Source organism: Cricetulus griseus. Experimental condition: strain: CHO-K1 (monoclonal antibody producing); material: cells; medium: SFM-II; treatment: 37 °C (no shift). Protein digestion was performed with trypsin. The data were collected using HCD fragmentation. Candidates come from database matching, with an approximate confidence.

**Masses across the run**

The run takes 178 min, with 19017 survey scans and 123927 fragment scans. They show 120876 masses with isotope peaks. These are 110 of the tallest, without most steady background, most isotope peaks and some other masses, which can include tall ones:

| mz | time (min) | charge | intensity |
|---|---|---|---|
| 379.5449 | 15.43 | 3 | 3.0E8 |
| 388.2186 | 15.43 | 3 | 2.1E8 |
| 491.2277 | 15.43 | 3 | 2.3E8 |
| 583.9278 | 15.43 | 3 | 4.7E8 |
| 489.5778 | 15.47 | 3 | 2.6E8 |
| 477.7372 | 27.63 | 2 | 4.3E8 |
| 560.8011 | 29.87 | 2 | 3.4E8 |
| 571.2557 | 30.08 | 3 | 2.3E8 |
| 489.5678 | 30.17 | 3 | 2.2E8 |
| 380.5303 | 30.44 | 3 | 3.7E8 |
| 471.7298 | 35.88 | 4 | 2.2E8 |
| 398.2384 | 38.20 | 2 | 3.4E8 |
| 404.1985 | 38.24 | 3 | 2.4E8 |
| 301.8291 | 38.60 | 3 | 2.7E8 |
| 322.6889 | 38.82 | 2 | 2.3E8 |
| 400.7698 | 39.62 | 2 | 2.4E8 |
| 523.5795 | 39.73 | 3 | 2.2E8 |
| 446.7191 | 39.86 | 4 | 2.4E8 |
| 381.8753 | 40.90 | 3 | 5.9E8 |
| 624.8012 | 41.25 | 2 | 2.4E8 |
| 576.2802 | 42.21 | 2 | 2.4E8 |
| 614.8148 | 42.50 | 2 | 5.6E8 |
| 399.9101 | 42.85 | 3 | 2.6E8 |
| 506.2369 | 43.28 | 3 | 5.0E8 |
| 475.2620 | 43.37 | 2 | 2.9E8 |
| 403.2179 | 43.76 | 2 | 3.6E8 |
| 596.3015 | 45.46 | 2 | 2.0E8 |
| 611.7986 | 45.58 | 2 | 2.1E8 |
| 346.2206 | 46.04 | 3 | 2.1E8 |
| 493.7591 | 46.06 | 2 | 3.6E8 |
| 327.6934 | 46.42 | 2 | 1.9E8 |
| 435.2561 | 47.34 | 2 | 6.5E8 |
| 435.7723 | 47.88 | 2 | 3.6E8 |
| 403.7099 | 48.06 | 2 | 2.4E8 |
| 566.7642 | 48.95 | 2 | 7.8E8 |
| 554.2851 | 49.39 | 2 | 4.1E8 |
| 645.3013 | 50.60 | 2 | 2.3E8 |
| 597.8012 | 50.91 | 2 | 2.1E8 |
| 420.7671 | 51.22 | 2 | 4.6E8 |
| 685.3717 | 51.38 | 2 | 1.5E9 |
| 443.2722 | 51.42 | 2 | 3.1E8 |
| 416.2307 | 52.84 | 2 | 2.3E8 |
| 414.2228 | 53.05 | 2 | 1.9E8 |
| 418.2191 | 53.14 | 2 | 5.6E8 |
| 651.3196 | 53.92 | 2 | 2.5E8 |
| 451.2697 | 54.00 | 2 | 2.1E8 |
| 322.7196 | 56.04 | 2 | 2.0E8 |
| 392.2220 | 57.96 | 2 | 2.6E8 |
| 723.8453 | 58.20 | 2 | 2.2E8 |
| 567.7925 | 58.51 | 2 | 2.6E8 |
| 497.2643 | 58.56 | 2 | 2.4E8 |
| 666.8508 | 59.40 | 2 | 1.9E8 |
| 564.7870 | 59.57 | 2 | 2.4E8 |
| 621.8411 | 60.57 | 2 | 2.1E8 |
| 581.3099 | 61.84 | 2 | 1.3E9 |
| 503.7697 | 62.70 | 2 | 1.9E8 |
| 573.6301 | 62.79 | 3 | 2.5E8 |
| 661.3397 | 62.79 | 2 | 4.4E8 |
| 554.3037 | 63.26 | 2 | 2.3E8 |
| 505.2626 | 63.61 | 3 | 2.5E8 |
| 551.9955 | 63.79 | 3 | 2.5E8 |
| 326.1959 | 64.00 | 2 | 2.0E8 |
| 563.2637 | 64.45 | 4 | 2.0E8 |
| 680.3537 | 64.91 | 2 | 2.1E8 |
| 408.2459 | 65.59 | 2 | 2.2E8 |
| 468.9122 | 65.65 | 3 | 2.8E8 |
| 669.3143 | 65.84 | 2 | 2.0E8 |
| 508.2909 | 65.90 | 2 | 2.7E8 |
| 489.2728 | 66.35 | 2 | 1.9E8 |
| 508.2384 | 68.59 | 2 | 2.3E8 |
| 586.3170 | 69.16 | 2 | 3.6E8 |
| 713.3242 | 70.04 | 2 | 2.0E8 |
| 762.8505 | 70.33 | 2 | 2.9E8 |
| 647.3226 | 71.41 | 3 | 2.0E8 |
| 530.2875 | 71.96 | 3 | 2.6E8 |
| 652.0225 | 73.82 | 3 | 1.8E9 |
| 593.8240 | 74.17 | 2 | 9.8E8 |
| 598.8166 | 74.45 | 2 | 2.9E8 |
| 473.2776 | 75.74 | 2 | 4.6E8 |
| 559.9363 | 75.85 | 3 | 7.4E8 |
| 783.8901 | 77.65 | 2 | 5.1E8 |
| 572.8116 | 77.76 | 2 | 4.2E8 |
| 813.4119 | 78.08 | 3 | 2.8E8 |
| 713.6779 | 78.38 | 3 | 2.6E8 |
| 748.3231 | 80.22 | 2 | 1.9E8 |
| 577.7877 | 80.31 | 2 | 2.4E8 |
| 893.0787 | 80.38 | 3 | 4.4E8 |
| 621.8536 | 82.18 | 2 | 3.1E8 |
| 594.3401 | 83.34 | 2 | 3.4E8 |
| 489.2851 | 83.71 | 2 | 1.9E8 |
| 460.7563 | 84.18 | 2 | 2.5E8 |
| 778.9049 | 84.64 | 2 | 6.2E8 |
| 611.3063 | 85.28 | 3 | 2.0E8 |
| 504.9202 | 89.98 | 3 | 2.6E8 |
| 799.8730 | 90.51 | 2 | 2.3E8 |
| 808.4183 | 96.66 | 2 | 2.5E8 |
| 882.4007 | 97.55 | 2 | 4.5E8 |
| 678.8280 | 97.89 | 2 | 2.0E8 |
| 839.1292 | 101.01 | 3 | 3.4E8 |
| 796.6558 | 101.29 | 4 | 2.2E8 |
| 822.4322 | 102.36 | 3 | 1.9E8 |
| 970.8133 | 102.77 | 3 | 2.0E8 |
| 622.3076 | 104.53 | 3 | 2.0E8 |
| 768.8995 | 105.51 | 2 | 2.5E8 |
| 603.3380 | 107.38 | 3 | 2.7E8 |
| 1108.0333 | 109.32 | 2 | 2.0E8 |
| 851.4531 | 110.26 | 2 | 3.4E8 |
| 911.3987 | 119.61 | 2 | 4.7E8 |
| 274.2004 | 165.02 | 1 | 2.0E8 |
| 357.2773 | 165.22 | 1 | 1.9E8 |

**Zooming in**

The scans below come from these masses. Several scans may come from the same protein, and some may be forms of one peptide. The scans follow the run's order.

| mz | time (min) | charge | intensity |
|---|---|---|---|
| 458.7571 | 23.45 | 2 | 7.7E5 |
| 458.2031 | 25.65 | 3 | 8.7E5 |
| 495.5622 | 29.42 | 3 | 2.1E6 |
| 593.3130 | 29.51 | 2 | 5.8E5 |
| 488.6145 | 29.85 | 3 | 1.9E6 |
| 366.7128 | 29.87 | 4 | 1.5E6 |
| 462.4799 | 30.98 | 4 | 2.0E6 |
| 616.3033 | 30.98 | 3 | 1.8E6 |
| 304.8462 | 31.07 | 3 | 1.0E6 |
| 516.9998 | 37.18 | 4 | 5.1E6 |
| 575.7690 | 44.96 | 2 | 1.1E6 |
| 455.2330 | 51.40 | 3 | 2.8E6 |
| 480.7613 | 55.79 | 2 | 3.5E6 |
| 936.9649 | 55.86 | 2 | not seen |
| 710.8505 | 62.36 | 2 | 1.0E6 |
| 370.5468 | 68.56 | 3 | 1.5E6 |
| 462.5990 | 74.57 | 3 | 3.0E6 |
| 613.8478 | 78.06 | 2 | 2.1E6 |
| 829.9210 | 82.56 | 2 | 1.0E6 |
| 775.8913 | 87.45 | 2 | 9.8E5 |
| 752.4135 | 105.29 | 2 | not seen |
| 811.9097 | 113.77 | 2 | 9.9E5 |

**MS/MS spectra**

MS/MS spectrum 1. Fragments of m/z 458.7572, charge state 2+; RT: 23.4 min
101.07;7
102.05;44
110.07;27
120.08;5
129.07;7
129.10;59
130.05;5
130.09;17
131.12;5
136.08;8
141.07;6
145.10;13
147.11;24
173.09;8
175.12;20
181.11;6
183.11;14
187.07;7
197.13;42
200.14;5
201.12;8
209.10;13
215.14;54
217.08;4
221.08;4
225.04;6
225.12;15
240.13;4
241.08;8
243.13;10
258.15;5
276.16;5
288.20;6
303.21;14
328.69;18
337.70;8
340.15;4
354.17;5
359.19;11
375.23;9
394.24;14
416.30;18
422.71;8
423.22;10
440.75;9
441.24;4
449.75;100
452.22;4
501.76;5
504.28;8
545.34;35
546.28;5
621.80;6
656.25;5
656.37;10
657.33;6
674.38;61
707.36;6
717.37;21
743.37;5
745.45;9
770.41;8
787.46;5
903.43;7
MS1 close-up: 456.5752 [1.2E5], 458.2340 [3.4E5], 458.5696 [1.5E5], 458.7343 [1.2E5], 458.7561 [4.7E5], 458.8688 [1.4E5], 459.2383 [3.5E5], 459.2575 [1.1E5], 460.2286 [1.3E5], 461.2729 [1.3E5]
Match: ELEELRK (confidence 0.85) or ELEEIRK (confidence 0.15)
Mass alone cannot separate the I and L versions.
Fragment assignments under the best match: 102.05 a1; 129.10 y1-H2O; 130.09 y1-NH3; 147.11 y1; 215.14 a2; 225.12 b2-H2O; 243.13 b2; 303.21 y2; 328.69 y5-H2O++; 337.70 y5++; 354.17 b3-H2O; 394.24 y6++; 416.30 y3; 449.75 p-H2O++; 545.34 y4; 656.37 y5-H2O; 674.38 y5; 770.41 b6

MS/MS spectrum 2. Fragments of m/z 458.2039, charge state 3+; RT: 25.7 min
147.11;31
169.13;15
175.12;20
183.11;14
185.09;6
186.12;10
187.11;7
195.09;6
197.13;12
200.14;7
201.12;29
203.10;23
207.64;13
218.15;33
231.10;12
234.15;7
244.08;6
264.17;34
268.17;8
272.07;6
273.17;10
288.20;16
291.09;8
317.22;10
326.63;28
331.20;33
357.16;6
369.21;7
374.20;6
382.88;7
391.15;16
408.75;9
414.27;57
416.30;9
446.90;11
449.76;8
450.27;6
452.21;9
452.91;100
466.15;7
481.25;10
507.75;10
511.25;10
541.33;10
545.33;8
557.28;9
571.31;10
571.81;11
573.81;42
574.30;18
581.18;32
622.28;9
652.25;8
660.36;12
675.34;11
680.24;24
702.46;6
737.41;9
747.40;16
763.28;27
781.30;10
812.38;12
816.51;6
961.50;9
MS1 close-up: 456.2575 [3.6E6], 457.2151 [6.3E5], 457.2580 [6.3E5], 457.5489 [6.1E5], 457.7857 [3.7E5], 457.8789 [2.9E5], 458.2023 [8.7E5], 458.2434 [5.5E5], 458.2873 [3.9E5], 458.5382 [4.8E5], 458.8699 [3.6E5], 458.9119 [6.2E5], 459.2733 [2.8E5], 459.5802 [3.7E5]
Match: EC[+57.0215]GHDVTC[+57.0215]PVAK (confidence 0.99)
Fragment assignments: 147.11 y1; 200.14 y2-H2O; 201.12 y2-NH3; 207.64 y4++; 218.15 y2; 268.17 int PVA; 272.07 b2-H2O; 291.09 b5-H2O++; 317.22 y3; 391.15 b7-H2O++; 414.27 y4; 466.15 b4-H2O; 557.28 y5-NH3; 574.30 y5; 581.18 b5-H2O; 622.28 y11++; 675.34 y6; 680.24 b6-H2O; 781.30 b7-H2O

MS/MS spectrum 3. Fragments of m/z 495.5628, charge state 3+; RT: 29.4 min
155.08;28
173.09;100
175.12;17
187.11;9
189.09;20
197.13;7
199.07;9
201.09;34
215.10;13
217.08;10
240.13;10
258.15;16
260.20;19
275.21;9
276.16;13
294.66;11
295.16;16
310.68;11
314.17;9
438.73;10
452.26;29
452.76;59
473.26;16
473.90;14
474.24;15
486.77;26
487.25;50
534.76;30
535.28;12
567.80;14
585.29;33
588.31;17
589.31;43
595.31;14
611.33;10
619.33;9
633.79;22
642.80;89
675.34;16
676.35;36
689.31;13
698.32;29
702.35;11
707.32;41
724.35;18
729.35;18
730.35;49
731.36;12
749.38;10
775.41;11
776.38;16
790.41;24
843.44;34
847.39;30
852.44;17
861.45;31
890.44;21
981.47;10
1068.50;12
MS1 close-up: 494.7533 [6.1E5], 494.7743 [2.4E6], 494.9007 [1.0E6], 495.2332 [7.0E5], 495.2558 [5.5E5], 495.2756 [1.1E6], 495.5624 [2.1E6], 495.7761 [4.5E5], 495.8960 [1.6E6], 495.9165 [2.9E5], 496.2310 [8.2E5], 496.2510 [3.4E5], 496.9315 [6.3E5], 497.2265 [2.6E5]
Match: AEDTSEKEFTAEK (confidence 0.99)
Fragment assignments: 173.09 a2; 201.09 b2; 258.15 y2-H2O; 276.16 y2; 534.76 y9++; 585.29 y10++; 595.31 y5; 633.79 y11-H2O++; 642.80 y11++; 698.32 y12-H2O++; 707.32 y12++; 724.35 y6; 852.44 y7; 981.47 y8; 1068.50 y9

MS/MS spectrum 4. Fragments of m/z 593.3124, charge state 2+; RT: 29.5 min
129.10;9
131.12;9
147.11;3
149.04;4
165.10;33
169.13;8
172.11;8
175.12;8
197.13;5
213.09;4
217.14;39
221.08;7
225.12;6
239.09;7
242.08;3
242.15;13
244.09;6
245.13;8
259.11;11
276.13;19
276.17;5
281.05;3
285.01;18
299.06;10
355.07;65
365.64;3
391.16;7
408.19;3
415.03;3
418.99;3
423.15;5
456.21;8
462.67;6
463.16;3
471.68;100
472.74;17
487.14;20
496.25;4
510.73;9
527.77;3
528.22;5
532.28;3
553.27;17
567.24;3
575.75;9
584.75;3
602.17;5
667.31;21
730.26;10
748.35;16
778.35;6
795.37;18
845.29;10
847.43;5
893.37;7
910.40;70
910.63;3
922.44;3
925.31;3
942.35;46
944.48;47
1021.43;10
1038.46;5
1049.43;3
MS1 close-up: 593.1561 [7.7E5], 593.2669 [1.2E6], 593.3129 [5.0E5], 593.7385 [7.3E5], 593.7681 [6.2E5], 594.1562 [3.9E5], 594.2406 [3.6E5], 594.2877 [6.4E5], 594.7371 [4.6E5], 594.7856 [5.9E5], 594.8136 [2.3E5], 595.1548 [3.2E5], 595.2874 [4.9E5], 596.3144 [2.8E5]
Match: LQPVSEQQTR (confidence 0.90)
Fragment assignments: 175.12 y1; 225.12 b2-NH3; 242.15 b2; 276.17 y2; 472.74 y8++; 527.77 y9-H2O++; 532.28 y4; 748.35 y6; 847.43 y7; 944.48 y8
Looks chimeric with: FQDQNGGYTR (2+, m/z 593.27): 276.13 b2; 391.16 b3; 496.25 y4; 553.27 y5; 667.31 y6; 795.37 y7; 910.40 y8; 1038.46 y9

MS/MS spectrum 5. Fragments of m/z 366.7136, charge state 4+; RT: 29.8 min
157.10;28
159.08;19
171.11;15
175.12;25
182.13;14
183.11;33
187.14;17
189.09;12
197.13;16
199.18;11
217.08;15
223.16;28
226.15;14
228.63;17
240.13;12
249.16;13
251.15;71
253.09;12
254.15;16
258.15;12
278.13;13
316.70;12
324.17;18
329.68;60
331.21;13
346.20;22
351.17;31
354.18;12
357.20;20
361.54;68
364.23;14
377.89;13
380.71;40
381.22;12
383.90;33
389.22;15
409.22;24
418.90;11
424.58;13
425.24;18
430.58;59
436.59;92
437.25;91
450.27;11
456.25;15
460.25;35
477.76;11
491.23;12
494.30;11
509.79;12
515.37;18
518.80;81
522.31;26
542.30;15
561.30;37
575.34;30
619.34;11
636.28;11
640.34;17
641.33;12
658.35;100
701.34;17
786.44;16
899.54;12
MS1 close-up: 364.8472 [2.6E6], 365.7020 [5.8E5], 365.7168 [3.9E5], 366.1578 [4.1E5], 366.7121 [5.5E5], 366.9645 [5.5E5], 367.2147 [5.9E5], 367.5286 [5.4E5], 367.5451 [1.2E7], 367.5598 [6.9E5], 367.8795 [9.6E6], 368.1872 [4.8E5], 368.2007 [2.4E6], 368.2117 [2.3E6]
Match: GVGTLHLKPTANQK (confidence 0.99)
Fragment assignments: 157.10 b2; 258.15 y2-NH3; 329.68 y6++; 346.20 y9+++; 364.23 int LHL; 383.90 y10+++; 389.22 y3; 409.22 int GTLH; 436.59 y12+++; 450.27 y8++; 460.25 y4; 509.79 y9-H2O++; 518.80 y9++; 561.30 y5; 575.34 y10++; 640.34 y6-H2O; 641.33 y6-NH3; 658.35 y6; 786.44 y7; 899.54 y8

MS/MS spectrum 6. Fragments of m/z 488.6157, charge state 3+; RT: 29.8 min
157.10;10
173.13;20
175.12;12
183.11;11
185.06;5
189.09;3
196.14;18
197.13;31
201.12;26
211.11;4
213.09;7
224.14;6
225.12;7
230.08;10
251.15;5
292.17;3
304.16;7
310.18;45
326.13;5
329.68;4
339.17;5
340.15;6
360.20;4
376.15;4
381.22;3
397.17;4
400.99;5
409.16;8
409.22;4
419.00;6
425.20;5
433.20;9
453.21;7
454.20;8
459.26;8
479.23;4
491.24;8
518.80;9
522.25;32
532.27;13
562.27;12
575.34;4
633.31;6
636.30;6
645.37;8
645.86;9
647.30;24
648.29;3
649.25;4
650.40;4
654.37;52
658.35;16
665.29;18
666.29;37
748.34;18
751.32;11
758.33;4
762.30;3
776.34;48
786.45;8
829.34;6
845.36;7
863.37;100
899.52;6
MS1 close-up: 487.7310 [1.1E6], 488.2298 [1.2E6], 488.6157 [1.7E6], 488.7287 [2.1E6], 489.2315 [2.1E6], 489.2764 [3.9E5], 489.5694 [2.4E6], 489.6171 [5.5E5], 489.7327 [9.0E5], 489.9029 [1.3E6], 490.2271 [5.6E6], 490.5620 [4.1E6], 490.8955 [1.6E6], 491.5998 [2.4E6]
The same neutral mass as scan 5, in a different charge state and at about the same time. Recurring here: scan 5's b2, y6, y6++, y7, y8, y9++ and y10++.
Match: GVGTLHLKPTANQK (confidence 0.90)
Fragment assignments: 157.10 b2; 329.68 y6++; 518.80 y9++; 575.34 y10++; 645.37 y12-H2O++; 645.86 y12-NH3++; 654.37 y12++; 658.35 y6; 786.45 y7; 899.52 y8
Looks chimeric with: ISEDVEER (2+, m/z 488.73): 175.12 y1; 201.12 b2; 304.16 y2; 433.20 y3; 532.27 y4; 647.30 y5; 776.34 y6; 863.37 y7

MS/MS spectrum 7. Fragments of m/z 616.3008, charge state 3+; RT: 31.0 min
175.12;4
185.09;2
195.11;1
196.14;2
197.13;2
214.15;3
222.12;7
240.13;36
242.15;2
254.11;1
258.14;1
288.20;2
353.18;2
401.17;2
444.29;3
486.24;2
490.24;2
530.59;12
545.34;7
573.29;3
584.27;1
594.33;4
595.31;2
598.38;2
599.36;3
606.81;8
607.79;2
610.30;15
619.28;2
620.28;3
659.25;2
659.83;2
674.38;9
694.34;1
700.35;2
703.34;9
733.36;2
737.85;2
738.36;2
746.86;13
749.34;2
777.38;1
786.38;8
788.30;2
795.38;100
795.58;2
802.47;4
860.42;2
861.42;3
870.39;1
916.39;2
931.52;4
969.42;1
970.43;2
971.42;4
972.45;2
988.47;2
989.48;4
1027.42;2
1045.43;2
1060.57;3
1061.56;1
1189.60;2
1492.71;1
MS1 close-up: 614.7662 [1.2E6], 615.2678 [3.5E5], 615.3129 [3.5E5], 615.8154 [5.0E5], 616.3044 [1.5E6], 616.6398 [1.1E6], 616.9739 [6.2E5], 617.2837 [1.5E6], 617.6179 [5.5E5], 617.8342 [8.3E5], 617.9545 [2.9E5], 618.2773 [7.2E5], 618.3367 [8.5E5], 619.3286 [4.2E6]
Match: EKPSSEEEEKETGVLR (confidence 0.99)
Fragment assignments: 175.12 y1; 185.09 int PS; 240.13 b2-H2O; 258.14 b2; 288.20 y2; 401.17 int PSSE; 444.29 y4; 530.59 y14+++; 545.34 y5; 573.29 y15+++; 595.31 y10++; 610.30 p-H2O+++; 659.25 int PSSEEE; 659.83 y11++; 674.38 y6; 694.34 y12-H2O++; 703.34 y12++; 737.85 y13-H2O++; 738.36 y13-H2O++ 13C; 746.86 y13++; 786.38 y14-H2O++; 795.38 y14++; 802.47 y7; 916.39 b8; 931.52 y8; 1027.42 b9-H2O; 1045.43 b9; 1189.60 y10; 1492.71 y13
Looks chimeric with: QIQQLESNNR (2+, m/z 615.31): 242.15 b2; 490.24 y4; 619.28 y5; 860.42 y7; 988.47 y8

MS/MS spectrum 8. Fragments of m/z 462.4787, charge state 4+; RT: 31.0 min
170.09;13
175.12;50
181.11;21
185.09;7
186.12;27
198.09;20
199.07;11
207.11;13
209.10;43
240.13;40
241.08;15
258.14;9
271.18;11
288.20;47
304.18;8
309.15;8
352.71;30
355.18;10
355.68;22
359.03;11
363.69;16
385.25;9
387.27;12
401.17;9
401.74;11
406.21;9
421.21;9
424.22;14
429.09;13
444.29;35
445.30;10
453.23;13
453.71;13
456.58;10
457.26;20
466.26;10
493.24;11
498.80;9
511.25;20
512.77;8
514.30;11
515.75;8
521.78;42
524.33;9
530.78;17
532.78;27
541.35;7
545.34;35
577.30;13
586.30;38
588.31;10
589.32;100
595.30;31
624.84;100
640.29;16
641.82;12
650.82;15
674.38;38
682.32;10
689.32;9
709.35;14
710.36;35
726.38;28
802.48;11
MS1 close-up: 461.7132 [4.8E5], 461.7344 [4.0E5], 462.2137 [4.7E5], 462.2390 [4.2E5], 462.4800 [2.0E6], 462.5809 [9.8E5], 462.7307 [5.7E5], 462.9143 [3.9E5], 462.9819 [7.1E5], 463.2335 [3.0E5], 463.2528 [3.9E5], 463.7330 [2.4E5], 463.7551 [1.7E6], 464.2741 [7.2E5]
Same neutral mass as scan 7, at another charge and at about the same time. The peaks in common include scan 7's b2, y1, y2, y4, y5, y6, y7 and y10++.
Match: EKPSSEEEEKETGVLR (confidence 0.99)
Fragment assignments: 175.12 y1; 240.13 b2-H2O; 258.14 b2; 271.18 y2-NH3; 288.20 y2; 387.27 y3; 401.17 int PSSE; 401.74 y7++; 424.22 b4-H2O; 444.29 y4; 457.26 y8-H2O++; 466.26 y8++; 511.25 b5-H2O; 521.78 y9-H2O++; 530.78 y9++; 545.34 y5; 586.30 y10-H2O++; 595.30 y10++; 640.29 b6-H2O; 650.82 y11-H2O++; 674.38 y6; 802.48 y7

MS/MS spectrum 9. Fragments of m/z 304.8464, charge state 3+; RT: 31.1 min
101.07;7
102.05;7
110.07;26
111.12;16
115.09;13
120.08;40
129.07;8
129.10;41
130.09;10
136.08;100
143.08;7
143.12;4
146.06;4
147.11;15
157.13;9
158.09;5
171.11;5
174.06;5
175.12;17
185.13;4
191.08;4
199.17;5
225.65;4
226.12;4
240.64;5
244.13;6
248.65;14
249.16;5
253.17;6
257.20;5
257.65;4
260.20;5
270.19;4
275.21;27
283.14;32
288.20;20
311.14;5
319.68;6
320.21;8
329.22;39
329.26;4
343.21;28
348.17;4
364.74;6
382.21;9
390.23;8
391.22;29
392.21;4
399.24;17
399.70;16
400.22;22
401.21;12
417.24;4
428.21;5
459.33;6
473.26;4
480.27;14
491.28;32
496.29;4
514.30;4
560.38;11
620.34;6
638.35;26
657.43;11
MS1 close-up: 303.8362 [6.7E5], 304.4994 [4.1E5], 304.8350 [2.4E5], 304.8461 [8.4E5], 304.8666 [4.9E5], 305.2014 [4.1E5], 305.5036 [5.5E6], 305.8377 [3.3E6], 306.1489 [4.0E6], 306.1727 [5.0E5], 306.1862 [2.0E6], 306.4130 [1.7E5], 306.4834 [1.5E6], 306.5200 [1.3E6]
Match: IREPELR (confidence 0.95)
Fragment assignments: 102.05 imm. E; 158.09 y1-NH3; 175.12 y1; 248.65 b4++; 253.17 b2-NH3; 257.65 y4++; 270.19 b2; 288.20 y2; 382.21 b3-NH3; 391.22 y6-H2O++; 399.24 b3; 400.22 y6++; 417.24 y3; 496.29 b4; 514.30 y4

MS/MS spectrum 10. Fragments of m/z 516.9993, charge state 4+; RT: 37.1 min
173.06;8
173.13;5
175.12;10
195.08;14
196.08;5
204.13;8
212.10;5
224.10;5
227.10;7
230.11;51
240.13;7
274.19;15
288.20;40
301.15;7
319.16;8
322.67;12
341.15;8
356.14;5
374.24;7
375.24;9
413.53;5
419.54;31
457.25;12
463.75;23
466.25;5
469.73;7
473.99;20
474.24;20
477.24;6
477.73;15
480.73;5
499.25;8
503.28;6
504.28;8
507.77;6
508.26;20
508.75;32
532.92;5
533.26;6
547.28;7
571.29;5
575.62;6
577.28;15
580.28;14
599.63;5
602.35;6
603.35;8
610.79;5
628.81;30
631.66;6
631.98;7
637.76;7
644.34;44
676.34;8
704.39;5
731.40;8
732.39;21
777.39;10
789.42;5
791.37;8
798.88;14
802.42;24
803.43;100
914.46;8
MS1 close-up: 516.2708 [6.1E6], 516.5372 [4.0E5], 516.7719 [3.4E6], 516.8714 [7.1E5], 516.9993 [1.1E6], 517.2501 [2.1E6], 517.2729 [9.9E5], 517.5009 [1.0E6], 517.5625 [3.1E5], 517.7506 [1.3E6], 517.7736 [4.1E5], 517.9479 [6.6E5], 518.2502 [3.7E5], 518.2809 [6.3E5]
Match: DGPAKPQDPEEEKPGSDLR (confidence 0.99)
Fragment assignments: 173.06 b2; 175.12 y1; 288.20 y2; 322.67 y6++; 341.15 b4; 356.14 int PEE; 419.54 y11+++; 473.99 y17++++; 474.24 y17++++ 13C; 532.92 y14+++; 533.26 y14+++ 13C; 547.28 y5; 575.62 y15+++; 580.28 y10++; 628.81 y11++; 631.66 y17+++; 644.34 y6; 676.34 b7-H2O; 791.37 b8-H2O; 798.88 y14++
Looks chimeric with: TQAEVEGLGK (2+, m/z 516.27): 204.13 y2; 230.11 b2; 301.15 b3; 374.24 y4; 503.28 y5; 602.35 y6; 731.40 y7

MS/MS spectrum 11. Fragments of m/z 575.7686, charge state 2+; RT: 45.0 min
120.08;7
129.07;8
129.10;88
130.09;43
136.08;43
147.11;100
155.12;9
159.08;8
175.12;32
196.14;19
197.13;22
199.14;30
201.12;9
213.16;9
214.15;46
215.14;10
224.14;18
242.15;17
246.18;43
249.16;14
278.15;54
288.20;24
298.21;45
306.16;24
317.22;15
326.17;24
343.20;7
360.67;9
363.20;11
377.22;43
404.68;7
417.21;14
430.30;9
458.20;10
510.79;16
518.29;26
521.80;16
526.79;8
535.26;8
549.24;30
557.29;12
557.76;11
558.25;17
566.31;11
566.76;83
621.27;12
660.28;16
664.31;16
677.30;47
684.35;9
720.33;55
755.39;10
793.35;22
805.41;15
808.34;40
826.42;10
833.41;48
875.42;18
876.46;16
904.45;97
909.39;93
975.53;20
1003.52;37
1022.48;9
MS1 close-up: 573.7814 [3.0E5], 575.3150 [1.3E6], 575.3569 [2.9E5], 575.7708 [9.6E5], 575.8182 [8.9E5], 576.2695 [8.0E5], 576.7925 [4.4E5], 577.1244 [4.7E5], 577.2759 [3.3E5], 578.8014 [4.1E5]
Match: QLTMQNEMR (confidence 0.99)
Fragment assignments: 175.12 y1; 214.15 a2; 224.14 b2-H2O; 242.15 b2; 306.16 y2; 326.17 b3-NH3; 343.20 b3; 404.68 y6++; 549.24 y4; 566.76 p-H2O++; 660.28 y5-NH3; 677.30 y5; 808.34 y6; 909.39 y7; 1022.48 y8
Looks chimeric with: ERGDYVLAVK (2+, m/z 575.32): 147.11 y1; 246.18 y2; 317.22 y3; 430.30 y4; 720.33 b6; 833.41 b7; 904.45 b8; 1003.52 b9

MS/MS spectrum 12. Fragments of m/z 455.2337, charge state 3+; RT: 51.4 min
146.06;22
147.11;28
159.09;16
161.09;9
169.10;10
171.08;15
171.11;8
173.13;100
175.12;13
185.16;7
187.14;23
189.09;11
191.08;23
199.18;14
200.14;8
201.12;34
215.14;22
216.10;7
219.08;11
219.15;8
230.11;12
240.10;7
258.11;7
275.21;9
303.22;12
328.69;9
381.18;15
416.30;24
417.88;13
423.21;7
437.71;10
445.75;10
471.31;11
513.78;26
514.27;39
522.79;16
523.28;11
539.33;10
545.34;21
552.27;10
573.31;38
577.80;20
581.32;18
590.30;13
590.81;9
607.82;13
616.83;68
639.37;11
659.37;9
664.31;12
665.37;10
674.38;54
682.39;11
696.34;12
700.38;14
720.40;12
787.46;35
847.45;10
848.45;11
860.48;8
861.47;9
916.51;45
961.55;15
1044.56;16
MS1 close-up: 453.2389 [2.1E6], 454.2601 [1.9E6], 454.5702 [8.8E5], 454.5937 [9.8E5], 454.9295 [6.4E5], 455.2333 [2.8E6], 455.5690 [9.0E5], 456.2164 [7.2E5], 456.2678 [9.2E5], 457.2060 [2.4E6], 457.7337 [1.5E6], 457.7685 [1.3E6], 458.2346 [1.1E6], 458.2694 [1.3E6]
Compared with scan 1, this peptide measures about 447.18 Da heavier. The peaks in common include scan 1's y1, y2, y3, y4 and y5.
Match: MSTQELEELRK (confidence 0.99)
Fragment assignments: 147.11 y1; 161.09 int ST-CO; 171.08 int ST-H2O; 189.09 int ST; 191.08 a2; 200.14 y3-NH3++; 219.08 b2; 230.11 int TQ; 240.10 int QE-H2O; 258.11 int QE; 303.22 y2; 328.69 y5-H2O++; 416.30 y3; 513.78 y8-H2O++; 514.27 y8-NH3++; 522.79 y8++; 545.34 y4; 573.31 y9++; 607.82 y10-H2O++; 616.83 y10++; 674.38 y5; 787.46 y6; 916.51 y7; 1044.56 y8

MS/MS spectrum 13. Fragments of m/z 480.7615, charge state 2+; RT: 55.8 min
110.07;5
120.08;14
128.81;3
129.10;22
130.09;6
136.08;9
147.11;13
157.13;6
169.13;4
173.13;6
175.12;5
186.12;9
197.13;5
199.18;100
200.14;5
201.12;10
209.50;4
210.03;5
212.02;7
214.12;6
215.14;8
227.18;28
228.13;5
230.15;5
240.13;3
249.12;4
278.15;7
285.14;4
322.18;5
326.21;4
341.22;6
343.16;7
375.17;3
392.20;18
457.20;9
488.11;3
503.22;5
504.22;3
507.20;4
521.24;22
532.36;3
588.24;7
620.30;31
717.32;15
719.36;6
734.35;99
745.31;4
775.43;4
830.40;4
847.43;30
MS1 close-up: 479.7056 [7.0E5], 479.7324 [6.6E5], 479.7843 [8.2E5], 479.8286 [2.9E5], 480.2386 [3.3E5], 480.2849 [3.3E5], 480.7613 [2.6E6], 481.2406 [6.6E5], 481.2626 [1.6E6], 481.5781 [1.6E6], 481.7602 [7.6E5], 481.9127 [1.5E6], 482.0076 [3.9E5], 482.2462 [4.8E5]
Match: LLNVENMK (confidence 0.99)
Fragment assignments: 129.10 y1-H2O; 130.09 y1-NH3; 147.11 y1; 186.12 int NV-CO; 199.18 a2; 200.14 int LN-CO; 214.12 int NV; 227.18 b2; 228.13 int LN; 278.15 y2; 341.22 b3; 343.16 int NVE; 375.17 y3-NH3; 392.20 y3; 457.20 int NVEN; 503.22 y4-H2O; 504.22 y4-NH3; 521.24 y4; 620.30 y5; 717.32 y6-NH3; 734.35 y6; 830.40 y7-NH3; 847.43 y7

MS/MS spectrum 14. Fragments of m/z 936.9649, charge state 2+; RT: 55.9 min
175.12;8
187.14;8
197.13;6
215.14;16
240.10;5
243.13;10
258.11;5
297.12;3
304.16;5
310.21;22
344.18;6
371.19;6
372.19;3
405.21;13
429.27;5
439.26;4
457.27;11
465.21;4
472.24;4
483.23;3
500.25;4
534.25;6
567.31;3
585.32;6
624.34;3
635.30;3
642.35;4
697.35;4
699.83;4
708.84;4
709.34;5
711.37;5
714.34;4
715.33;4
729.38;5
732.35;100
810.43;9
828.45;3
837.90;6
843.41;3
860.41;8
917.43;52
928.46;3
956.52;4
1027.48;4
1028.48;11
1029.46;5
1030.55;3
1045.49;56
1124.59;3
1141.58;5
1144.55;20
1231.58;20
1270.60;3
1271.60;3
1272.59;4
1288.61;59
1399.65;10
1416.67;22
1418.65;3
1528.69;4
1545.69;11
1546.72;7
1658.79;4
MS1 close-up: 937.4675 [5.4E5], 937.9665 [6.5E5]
Match: LTLEQGSVQGQPTETER (confidence 0.99)
Fragment assignments: 175.12 y1; 187.14 a2; 197.13 b2-H2O; 215.14 b2; 240.10 int EQ-H2O; 243.13 int LE; 258.11 int EQ; 304.16 y2; 310.21 b3-H2O; 344.18 int TLE; 371.19 int LEQ; 372.19 int QGSV; 405.21 y3; 429.27 a4; 439.26 b4-H2O; 457.27 b4; 472.24 int TLEQ; 534.25 y4; 567.31 b5-H2O; 585.32 b5; 624.34 b6-H2O; 635.30 y5; 642.35 b6; 699.83 y13-H2O++; 708.84 y13++; 709.34 y13++ 13C; 711.37 b7-H2O; 714.34 y6-H2O; 715.33 y6-NH3; 729.38 b7; 732.35 y6; 810.43 b8-H2O; 828.45 b8; 860.41 y7; 917.43 y8; 928.46 p-NH3++; 1027.48 y9-H2O; 1045.49 y9; 1141.58 b11; 1144.55 y10; 1231.58 y11; 1270.60 y12-H2O; 1271.60 y12-H2O 13C; 1288.61 y12; 1399.65 y13-NH3; 1416.67 y13; 1528.69 y14-NH3; 1658.79 y15

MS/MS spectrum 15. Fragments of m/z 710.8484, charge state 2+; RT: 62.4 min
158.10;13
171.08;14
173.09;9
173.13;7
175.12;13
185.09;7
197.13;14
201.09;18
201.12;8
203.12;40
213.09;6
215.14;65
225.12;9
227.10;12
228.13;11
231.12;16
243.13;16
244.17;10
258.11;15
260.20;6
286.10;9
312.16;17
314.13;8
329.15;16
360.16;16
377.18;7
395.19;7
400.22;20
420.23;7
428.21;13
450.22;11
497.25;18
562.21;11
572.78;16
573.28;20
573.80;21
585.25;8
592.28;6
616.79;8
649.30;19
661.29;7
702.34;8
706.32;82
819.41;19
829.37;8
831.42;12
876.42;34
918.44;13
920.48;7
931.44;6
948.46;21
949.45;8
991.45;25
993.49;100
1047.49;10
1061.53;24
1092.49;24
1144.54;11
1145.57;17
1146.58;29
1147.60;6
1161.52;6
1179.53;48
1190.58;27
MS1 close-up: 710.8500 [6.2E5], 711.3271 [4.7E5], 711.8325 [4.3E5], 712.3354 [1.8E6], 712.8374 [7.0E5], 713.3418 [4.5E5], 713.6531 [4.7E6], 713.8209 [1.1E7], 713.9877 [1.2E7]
Match: MVELQEQLSSEK (confidence 0.90)
Fragment assignments: 203.12 a2; 231.12 b2; 360.16 b3; 450.22 y4; 702.34 p-NH3++; 931.44 y8-NH3; 948.46 y8; 1190.58 y10

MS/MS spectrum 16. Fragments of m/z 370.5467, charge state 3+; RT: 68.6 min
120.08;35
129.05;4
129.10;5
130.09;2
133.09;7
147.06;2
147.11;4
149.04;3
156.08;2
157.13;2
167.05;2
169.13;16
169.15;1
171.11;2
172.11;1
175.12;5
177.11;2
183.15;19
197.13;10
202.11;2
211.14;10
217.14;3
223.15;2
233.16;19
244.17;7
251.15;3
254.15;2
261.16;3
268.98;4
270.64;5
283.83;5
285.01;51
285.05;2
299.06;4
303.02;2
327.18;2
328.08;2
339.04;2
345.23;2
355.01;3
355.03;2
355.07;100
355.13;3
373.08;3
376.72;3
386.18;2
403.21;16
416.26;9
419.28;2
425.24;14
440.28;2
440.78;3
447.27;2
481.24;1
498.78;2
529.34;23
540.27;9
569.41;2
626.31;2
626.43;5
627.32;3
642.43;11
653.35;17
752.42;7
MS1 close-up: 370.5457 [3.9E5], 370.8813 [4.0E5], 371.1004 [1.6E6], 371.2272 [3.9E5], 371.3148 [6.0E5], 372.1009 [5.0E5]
Match: LFPVLHPMR (confidence 0.99)
Fragment assignments: 120.08 imm. F; 175.12 y1; 202.11 y3++; 233.16 a2; 261.16 b2; 270.64 y4++; 283.83 y7+++; 327.18 y5++; 376.72 y6++; 386.18 y3-NH3; 403.21 y3; 425.24 y7++; 447.27 int PVLH; 540.27 y4; 653.35 y5; 752.42 y6

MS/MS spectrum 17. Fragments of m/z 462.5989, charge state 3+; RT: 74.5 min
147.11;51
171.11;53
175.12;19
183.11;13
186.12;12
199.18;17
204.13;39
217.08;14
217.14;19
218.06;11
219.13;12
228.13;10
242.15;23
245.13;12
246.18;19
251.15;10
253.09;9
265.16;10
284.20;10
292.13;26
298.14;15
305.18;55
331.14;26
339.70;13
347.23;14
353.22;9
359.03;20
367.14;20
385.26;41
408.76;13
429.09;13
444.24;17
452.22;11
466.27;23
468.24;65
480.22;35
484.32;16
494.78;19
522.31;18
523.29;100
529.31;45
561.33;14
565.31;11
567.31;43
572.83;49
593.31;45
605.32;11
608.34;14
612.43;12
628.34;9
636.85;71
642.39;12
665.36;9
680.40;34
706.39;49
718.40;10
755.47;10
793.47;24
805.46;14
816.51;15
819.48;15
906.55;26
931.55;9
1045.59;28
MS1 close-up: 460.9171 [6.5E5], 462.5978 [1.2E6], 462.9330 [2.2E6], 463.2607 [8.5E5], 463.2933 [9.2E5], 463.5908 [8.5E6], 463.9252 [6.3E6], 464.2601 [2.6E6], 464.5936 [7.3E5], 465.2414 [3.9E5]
Match: INDHLLLVYTGK (confidence 0.99)
Fragment assignments: 147.11 y1; 186.12 y2-H2O; 204.13 y2; 228.13 b2; 305.18 y3; 367.14 int NDH; 452.22 a4; 468.24 y4; 480.22 b4; 522.31 y9++; 565.31 a5; 567.31 y5; 593.31 b5; 628.34 y11-NH3++; 636.85 y11++; 680.40 y6; 706.39 b6; 793.47 y7; 819.48 b7; 906.55 y8

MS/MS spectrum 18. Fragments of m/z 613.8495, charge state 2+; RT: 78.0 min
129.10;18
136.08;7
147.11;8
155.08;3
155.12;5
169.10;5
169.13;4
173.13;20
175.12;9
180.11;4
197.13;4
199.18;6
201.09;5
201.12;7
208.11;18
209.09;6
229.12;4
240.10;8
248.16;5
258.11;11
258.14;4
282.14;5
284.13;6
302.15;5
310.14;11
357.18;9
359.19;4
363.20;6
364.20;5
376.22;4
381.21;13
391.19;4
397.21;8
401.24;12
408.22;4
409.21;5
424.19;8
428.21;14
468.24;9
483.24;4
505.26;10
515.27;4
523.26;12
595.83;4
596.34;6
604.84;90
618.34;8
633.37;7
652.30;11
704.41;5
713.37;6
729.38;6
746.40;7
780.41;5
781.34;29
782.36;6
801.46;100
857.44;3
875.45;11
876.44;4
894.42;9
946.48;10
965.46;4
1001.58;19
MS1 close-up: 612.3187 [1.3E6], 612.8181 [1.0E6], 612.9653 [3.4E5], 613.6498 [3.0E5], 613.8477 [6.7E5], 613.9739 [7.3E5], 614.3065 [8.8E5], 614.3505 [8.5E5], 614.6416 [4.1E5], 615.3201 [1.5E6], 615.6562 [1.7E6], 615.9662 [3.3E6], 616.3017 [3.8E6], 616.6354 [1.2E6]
Match: QPTVPATMLIR (confidence 0.99)
Fragment assignments: 169.10 int PA; 169.13 int VP-CO; 173.13 int TV-CO; 175.12 y1; 197.13 int VP; 201.12 int TV; 208.11 b2-H2O; 209.09 b2-NH3; 310.14 b3-NH3; 401.24 y7++; 408.22 b4-H2O; 409.21 b4-NH3; 604.84 p-H2O++; 633.37 y5; 704.41 y6; 801.46 y7; 1001.58 y9
Looks chimeric with: HSQAVEELAEQLEQTK (3+, m/z 613.97): 147.11 y1; 248.16 y2; 376.22 y3; 424.19 b4; 505.26 y4; 523.26 b5; 618.34 y5; 652.30 b6; 746.40 y6; 781.34 b7; 875.45 y7; 946.48 y8; 965.46 b9

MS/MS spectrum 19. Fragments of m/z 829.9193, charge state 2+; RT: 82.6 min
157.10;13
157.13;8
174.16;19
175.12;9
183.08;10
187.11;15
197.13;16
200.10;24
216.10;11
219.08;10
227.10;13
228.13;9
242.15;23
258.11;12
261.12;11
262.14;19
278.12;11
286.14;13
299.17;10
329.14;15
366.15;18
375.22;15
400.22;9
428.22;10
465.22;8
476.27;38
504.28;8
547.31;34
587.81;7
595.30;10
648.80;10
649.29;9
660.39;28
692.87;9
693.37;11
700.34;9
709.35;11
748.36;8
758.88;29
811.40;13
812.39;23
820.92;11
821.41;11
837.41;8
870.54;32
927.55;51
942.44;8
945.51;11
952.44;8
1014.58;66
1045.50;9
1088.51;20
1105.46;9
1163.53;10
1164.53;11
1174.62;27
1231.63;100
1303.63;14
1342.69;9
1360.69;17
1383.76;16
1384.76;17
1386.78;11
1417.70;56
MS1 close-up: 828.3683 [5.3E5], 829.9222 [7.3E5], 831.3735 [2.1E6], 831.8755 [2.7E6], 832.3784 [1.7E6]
Match: AAVGEGC[+57.0215]SGPLLATLDK (confidence 0.99)
Fragment assignments: 157.10 int VG; 228.13 int AVG; 242.15 b3; 262.14 y2; 286.14 int VGE; 299.17 b4; 375.22 y3; 400.22 a5; 428.22 b5; 476.27 y4; 547.31 y5; 587.81 y11++; 660.39 y6; 700.34 y14-H2O++; 709.35 y14++; 758.88 y15++; 820.92 p-H2O++; 821.41 p-NH3++; 870.54 y8; 927.55 y9; 1014.58 y10; 1174.62 y11; 1231.63 y12; 1342.69 y13-H2O; 1360.69 y13; 1417.70 y14

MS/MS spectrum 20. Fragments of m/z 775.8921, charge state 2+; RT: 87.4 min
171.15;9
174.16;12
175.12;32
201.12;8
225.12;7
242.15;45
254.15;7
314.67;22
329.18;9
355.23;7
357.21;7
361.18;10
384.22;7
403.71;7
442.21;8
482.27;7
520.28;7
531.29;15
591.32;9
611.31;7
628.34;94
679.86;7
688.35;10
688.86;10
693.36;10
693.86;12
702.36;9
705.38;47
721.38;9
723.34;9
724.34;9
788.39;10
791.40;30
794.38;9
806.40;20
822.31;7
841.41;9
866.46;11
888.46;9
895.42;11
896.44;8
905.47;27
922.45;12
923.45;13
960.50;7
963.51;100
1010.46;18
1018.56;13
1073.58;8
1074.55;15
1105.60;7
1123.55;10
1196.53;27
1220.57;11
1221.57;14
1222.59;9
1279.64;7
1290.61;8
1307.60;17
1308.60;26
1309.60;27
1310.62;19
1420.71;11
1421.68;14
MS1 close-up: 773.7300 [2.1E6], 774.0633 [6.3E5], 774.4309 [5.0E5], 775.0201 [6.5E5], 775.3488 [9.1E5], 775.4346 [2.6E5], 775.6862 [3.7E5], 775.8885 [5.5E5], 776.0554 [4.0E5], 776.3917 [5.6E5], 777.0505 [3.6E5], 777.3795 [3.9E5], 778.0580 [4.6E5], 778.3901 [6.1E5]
Match: ASIGMQPPSLFSSTK (confidence 0.90)
Fragment assignments: 254.15 b3-H2O; 329.18 b4; 442.21 b5-H2O; 482.27 y9++; 688.35 y13-NH3++; 866.46 y8; 963.51 y9; 1073.58 y10-H2O; 1074.55 y10-NH3; 1222.59 y11; 1279.64 y12

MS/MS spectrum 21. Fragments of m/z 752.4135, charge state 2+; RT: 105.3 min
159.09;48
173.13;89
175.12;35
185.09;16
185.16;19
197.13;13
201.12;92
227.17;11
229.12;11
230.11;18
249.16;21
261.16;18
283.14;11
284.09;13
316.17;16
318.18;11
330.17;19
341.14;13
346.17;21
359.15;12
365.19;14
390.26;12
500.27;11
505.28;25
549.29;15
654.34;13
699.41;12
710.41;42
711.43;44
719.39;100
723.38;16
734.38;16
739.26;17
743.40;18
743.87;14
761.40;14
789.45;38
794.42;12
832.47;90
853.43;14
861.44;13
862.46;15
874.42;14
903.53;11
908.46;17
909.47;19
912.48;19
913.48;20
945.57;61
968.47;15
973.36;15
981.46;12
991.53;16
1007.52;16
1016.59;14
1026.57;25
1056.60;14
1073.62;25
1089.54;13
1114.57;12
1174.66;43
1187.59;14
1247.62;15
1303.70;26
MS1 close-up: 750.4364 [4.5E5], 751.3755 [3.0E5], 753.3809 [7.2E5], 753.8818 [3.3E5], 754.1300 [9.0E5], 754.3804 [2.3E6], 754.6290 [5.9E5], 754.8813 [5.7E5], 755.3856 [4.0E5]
Match: SLETQLLGLESSVK (confidence 0.99)
Fragment assignments: 173.13 a2; 201.12 b2; 227.17 int LL; 230.11 int TQ; 330.17 b3; 341.14 int ETQ-H2O; 359.15 int ETQ; 549.29 y5; 654.34 b6-H2O; 719.39 y7; 743.40 p-H2O++; 832.47 y8; 945.57 y9; 1056.60 y10-NH3; 1073.62 y10; 1174.66 y11; 1303.70 y12

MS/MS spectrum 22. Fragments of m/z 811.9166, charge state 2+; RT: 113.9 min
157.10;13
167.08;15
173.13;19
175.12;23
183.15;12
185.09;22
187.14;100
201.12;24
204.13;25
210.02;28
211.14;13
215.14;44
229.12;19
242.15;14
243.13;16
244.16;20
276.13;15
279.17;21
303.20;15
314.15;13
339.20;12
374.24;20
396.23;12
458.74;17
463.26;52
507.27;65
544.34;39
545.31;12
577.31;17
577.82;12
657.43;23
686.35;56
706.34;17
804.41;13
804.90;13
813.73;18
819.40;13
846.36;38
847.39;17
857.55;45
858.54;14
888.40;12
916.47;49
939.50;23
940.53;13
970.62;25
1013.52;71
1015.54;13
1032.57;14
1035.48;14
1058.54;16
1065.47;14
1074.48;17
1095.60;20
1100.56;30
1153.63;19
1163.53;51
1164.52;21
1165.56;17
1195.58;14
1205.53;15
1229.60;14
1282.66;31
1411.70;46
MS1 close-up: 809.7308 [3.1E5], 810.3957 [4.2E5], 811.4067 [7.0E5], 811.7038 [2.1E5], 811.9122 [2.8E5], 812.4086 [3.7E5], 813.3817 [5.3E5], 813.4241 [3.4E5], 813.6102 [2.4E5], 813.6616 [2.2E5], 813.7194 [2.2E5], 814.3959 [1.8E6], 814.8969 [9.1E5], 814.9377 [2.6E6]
Match: unassigned

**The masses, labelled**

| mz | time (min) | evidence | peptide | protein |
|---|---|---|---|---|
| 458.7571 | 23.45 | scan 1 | ELEELRK | Tubgcp2 |
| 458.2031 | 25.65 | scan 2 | EC[+57.0215]GHDVTC[+57.0215]PVAK | Tubgcp2 |
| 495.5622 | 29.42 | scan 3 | AEDTSEKEFTAEK | Nup50 |
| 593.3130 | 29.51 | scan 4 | LQPVSEQQTR | Akap9 |
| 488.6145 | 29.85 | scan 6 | GVGTLHLKPTANQK | Nup50 |
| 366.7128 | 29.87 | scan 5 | GVGTLHLKPTANQK | Nup50 |
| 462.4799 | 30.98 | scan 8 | EKPSSEEEEKETGVLR | Slc39a7 |
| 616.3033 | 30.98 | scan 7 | EKPSSEEEEKETGVLR | Slc39a7 |
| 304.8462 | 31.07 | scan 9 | IREPELR | Fcsk |
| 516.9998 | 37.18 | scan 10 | DGPAKPQDPEEEKPGSDLR | Slc39a7 |
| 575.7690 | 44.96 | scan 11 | QLTMQNEMR | Putative transmembrane protein C9orf46 like protein (A0A061IAA8) |
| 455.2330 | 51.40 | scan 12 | MSTQELEELRK | Tubgcp2 |
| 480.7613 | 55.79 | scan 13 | LLNVENMK | Tbc1d15 |
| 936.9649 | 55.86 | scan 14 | LTLEQGSVQGQPTETER | Tubgcp2 |
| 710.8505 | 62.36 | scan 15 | MVELQEQLSSEK | Akap9 |
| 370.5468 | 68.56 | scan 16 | LFPVLHPMR | Fcsk |
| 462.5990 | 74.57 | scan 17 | INDHLLLVYTGK | Fcsk |
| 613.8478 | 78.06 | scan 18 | QPTVPATMLIR | Nup50 |
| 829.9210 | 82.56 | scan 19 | AAVGEGC[+57.0215]SGPLLATLDK | Fcsk |
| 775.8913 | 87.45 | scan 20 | ASIGMQPPSLFSSTK | Nup50 |
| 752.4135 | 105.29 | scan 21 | SLETQLLGLESSVK | Akap9 |
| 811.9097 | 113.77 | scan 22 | unknown | - |

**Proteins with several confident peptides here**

- Scans 1, 2, 12 and 14: 4 peptides of Gamma-tubulin complex component (Tubgcp2, A0A8C2LCP4). These scans cover residues 129-139, 462-473 and 778-794 of its 905 residues.
- Scans 3, 5, 6, 18 and 20: 4 peptides of Nuclear pore complex protein Nup50 (Nup50, A0A3L7IAH2). These scans cover residues 217-231, 245-257, 378-391 and 439-449 of its 469 residues.
- Scans 4, 15 and 21: 3 peptides of A-kinase anchor protein 9 isoform X13 (Akap9, A0A9J7F564). These scans cover residues 1940-1949, 2332-2345 and 2964-2975 of its 3715 residues.
- Scans 7, 8 and 10: 2 peptides of Zinc transporter SLC39A7 (Slc39a7, A0A8C2MX42). These scans cover residues 256-271 and 282-300 of its 450 residues.
- Scans 9, 16, 17 and 19: 4 peptides of L-fucose kinase (Fcsk, A0A8C2QQ86). These scans cover residues 490-498, 576-592, 755-761 and 923-934 of its 1090 residues.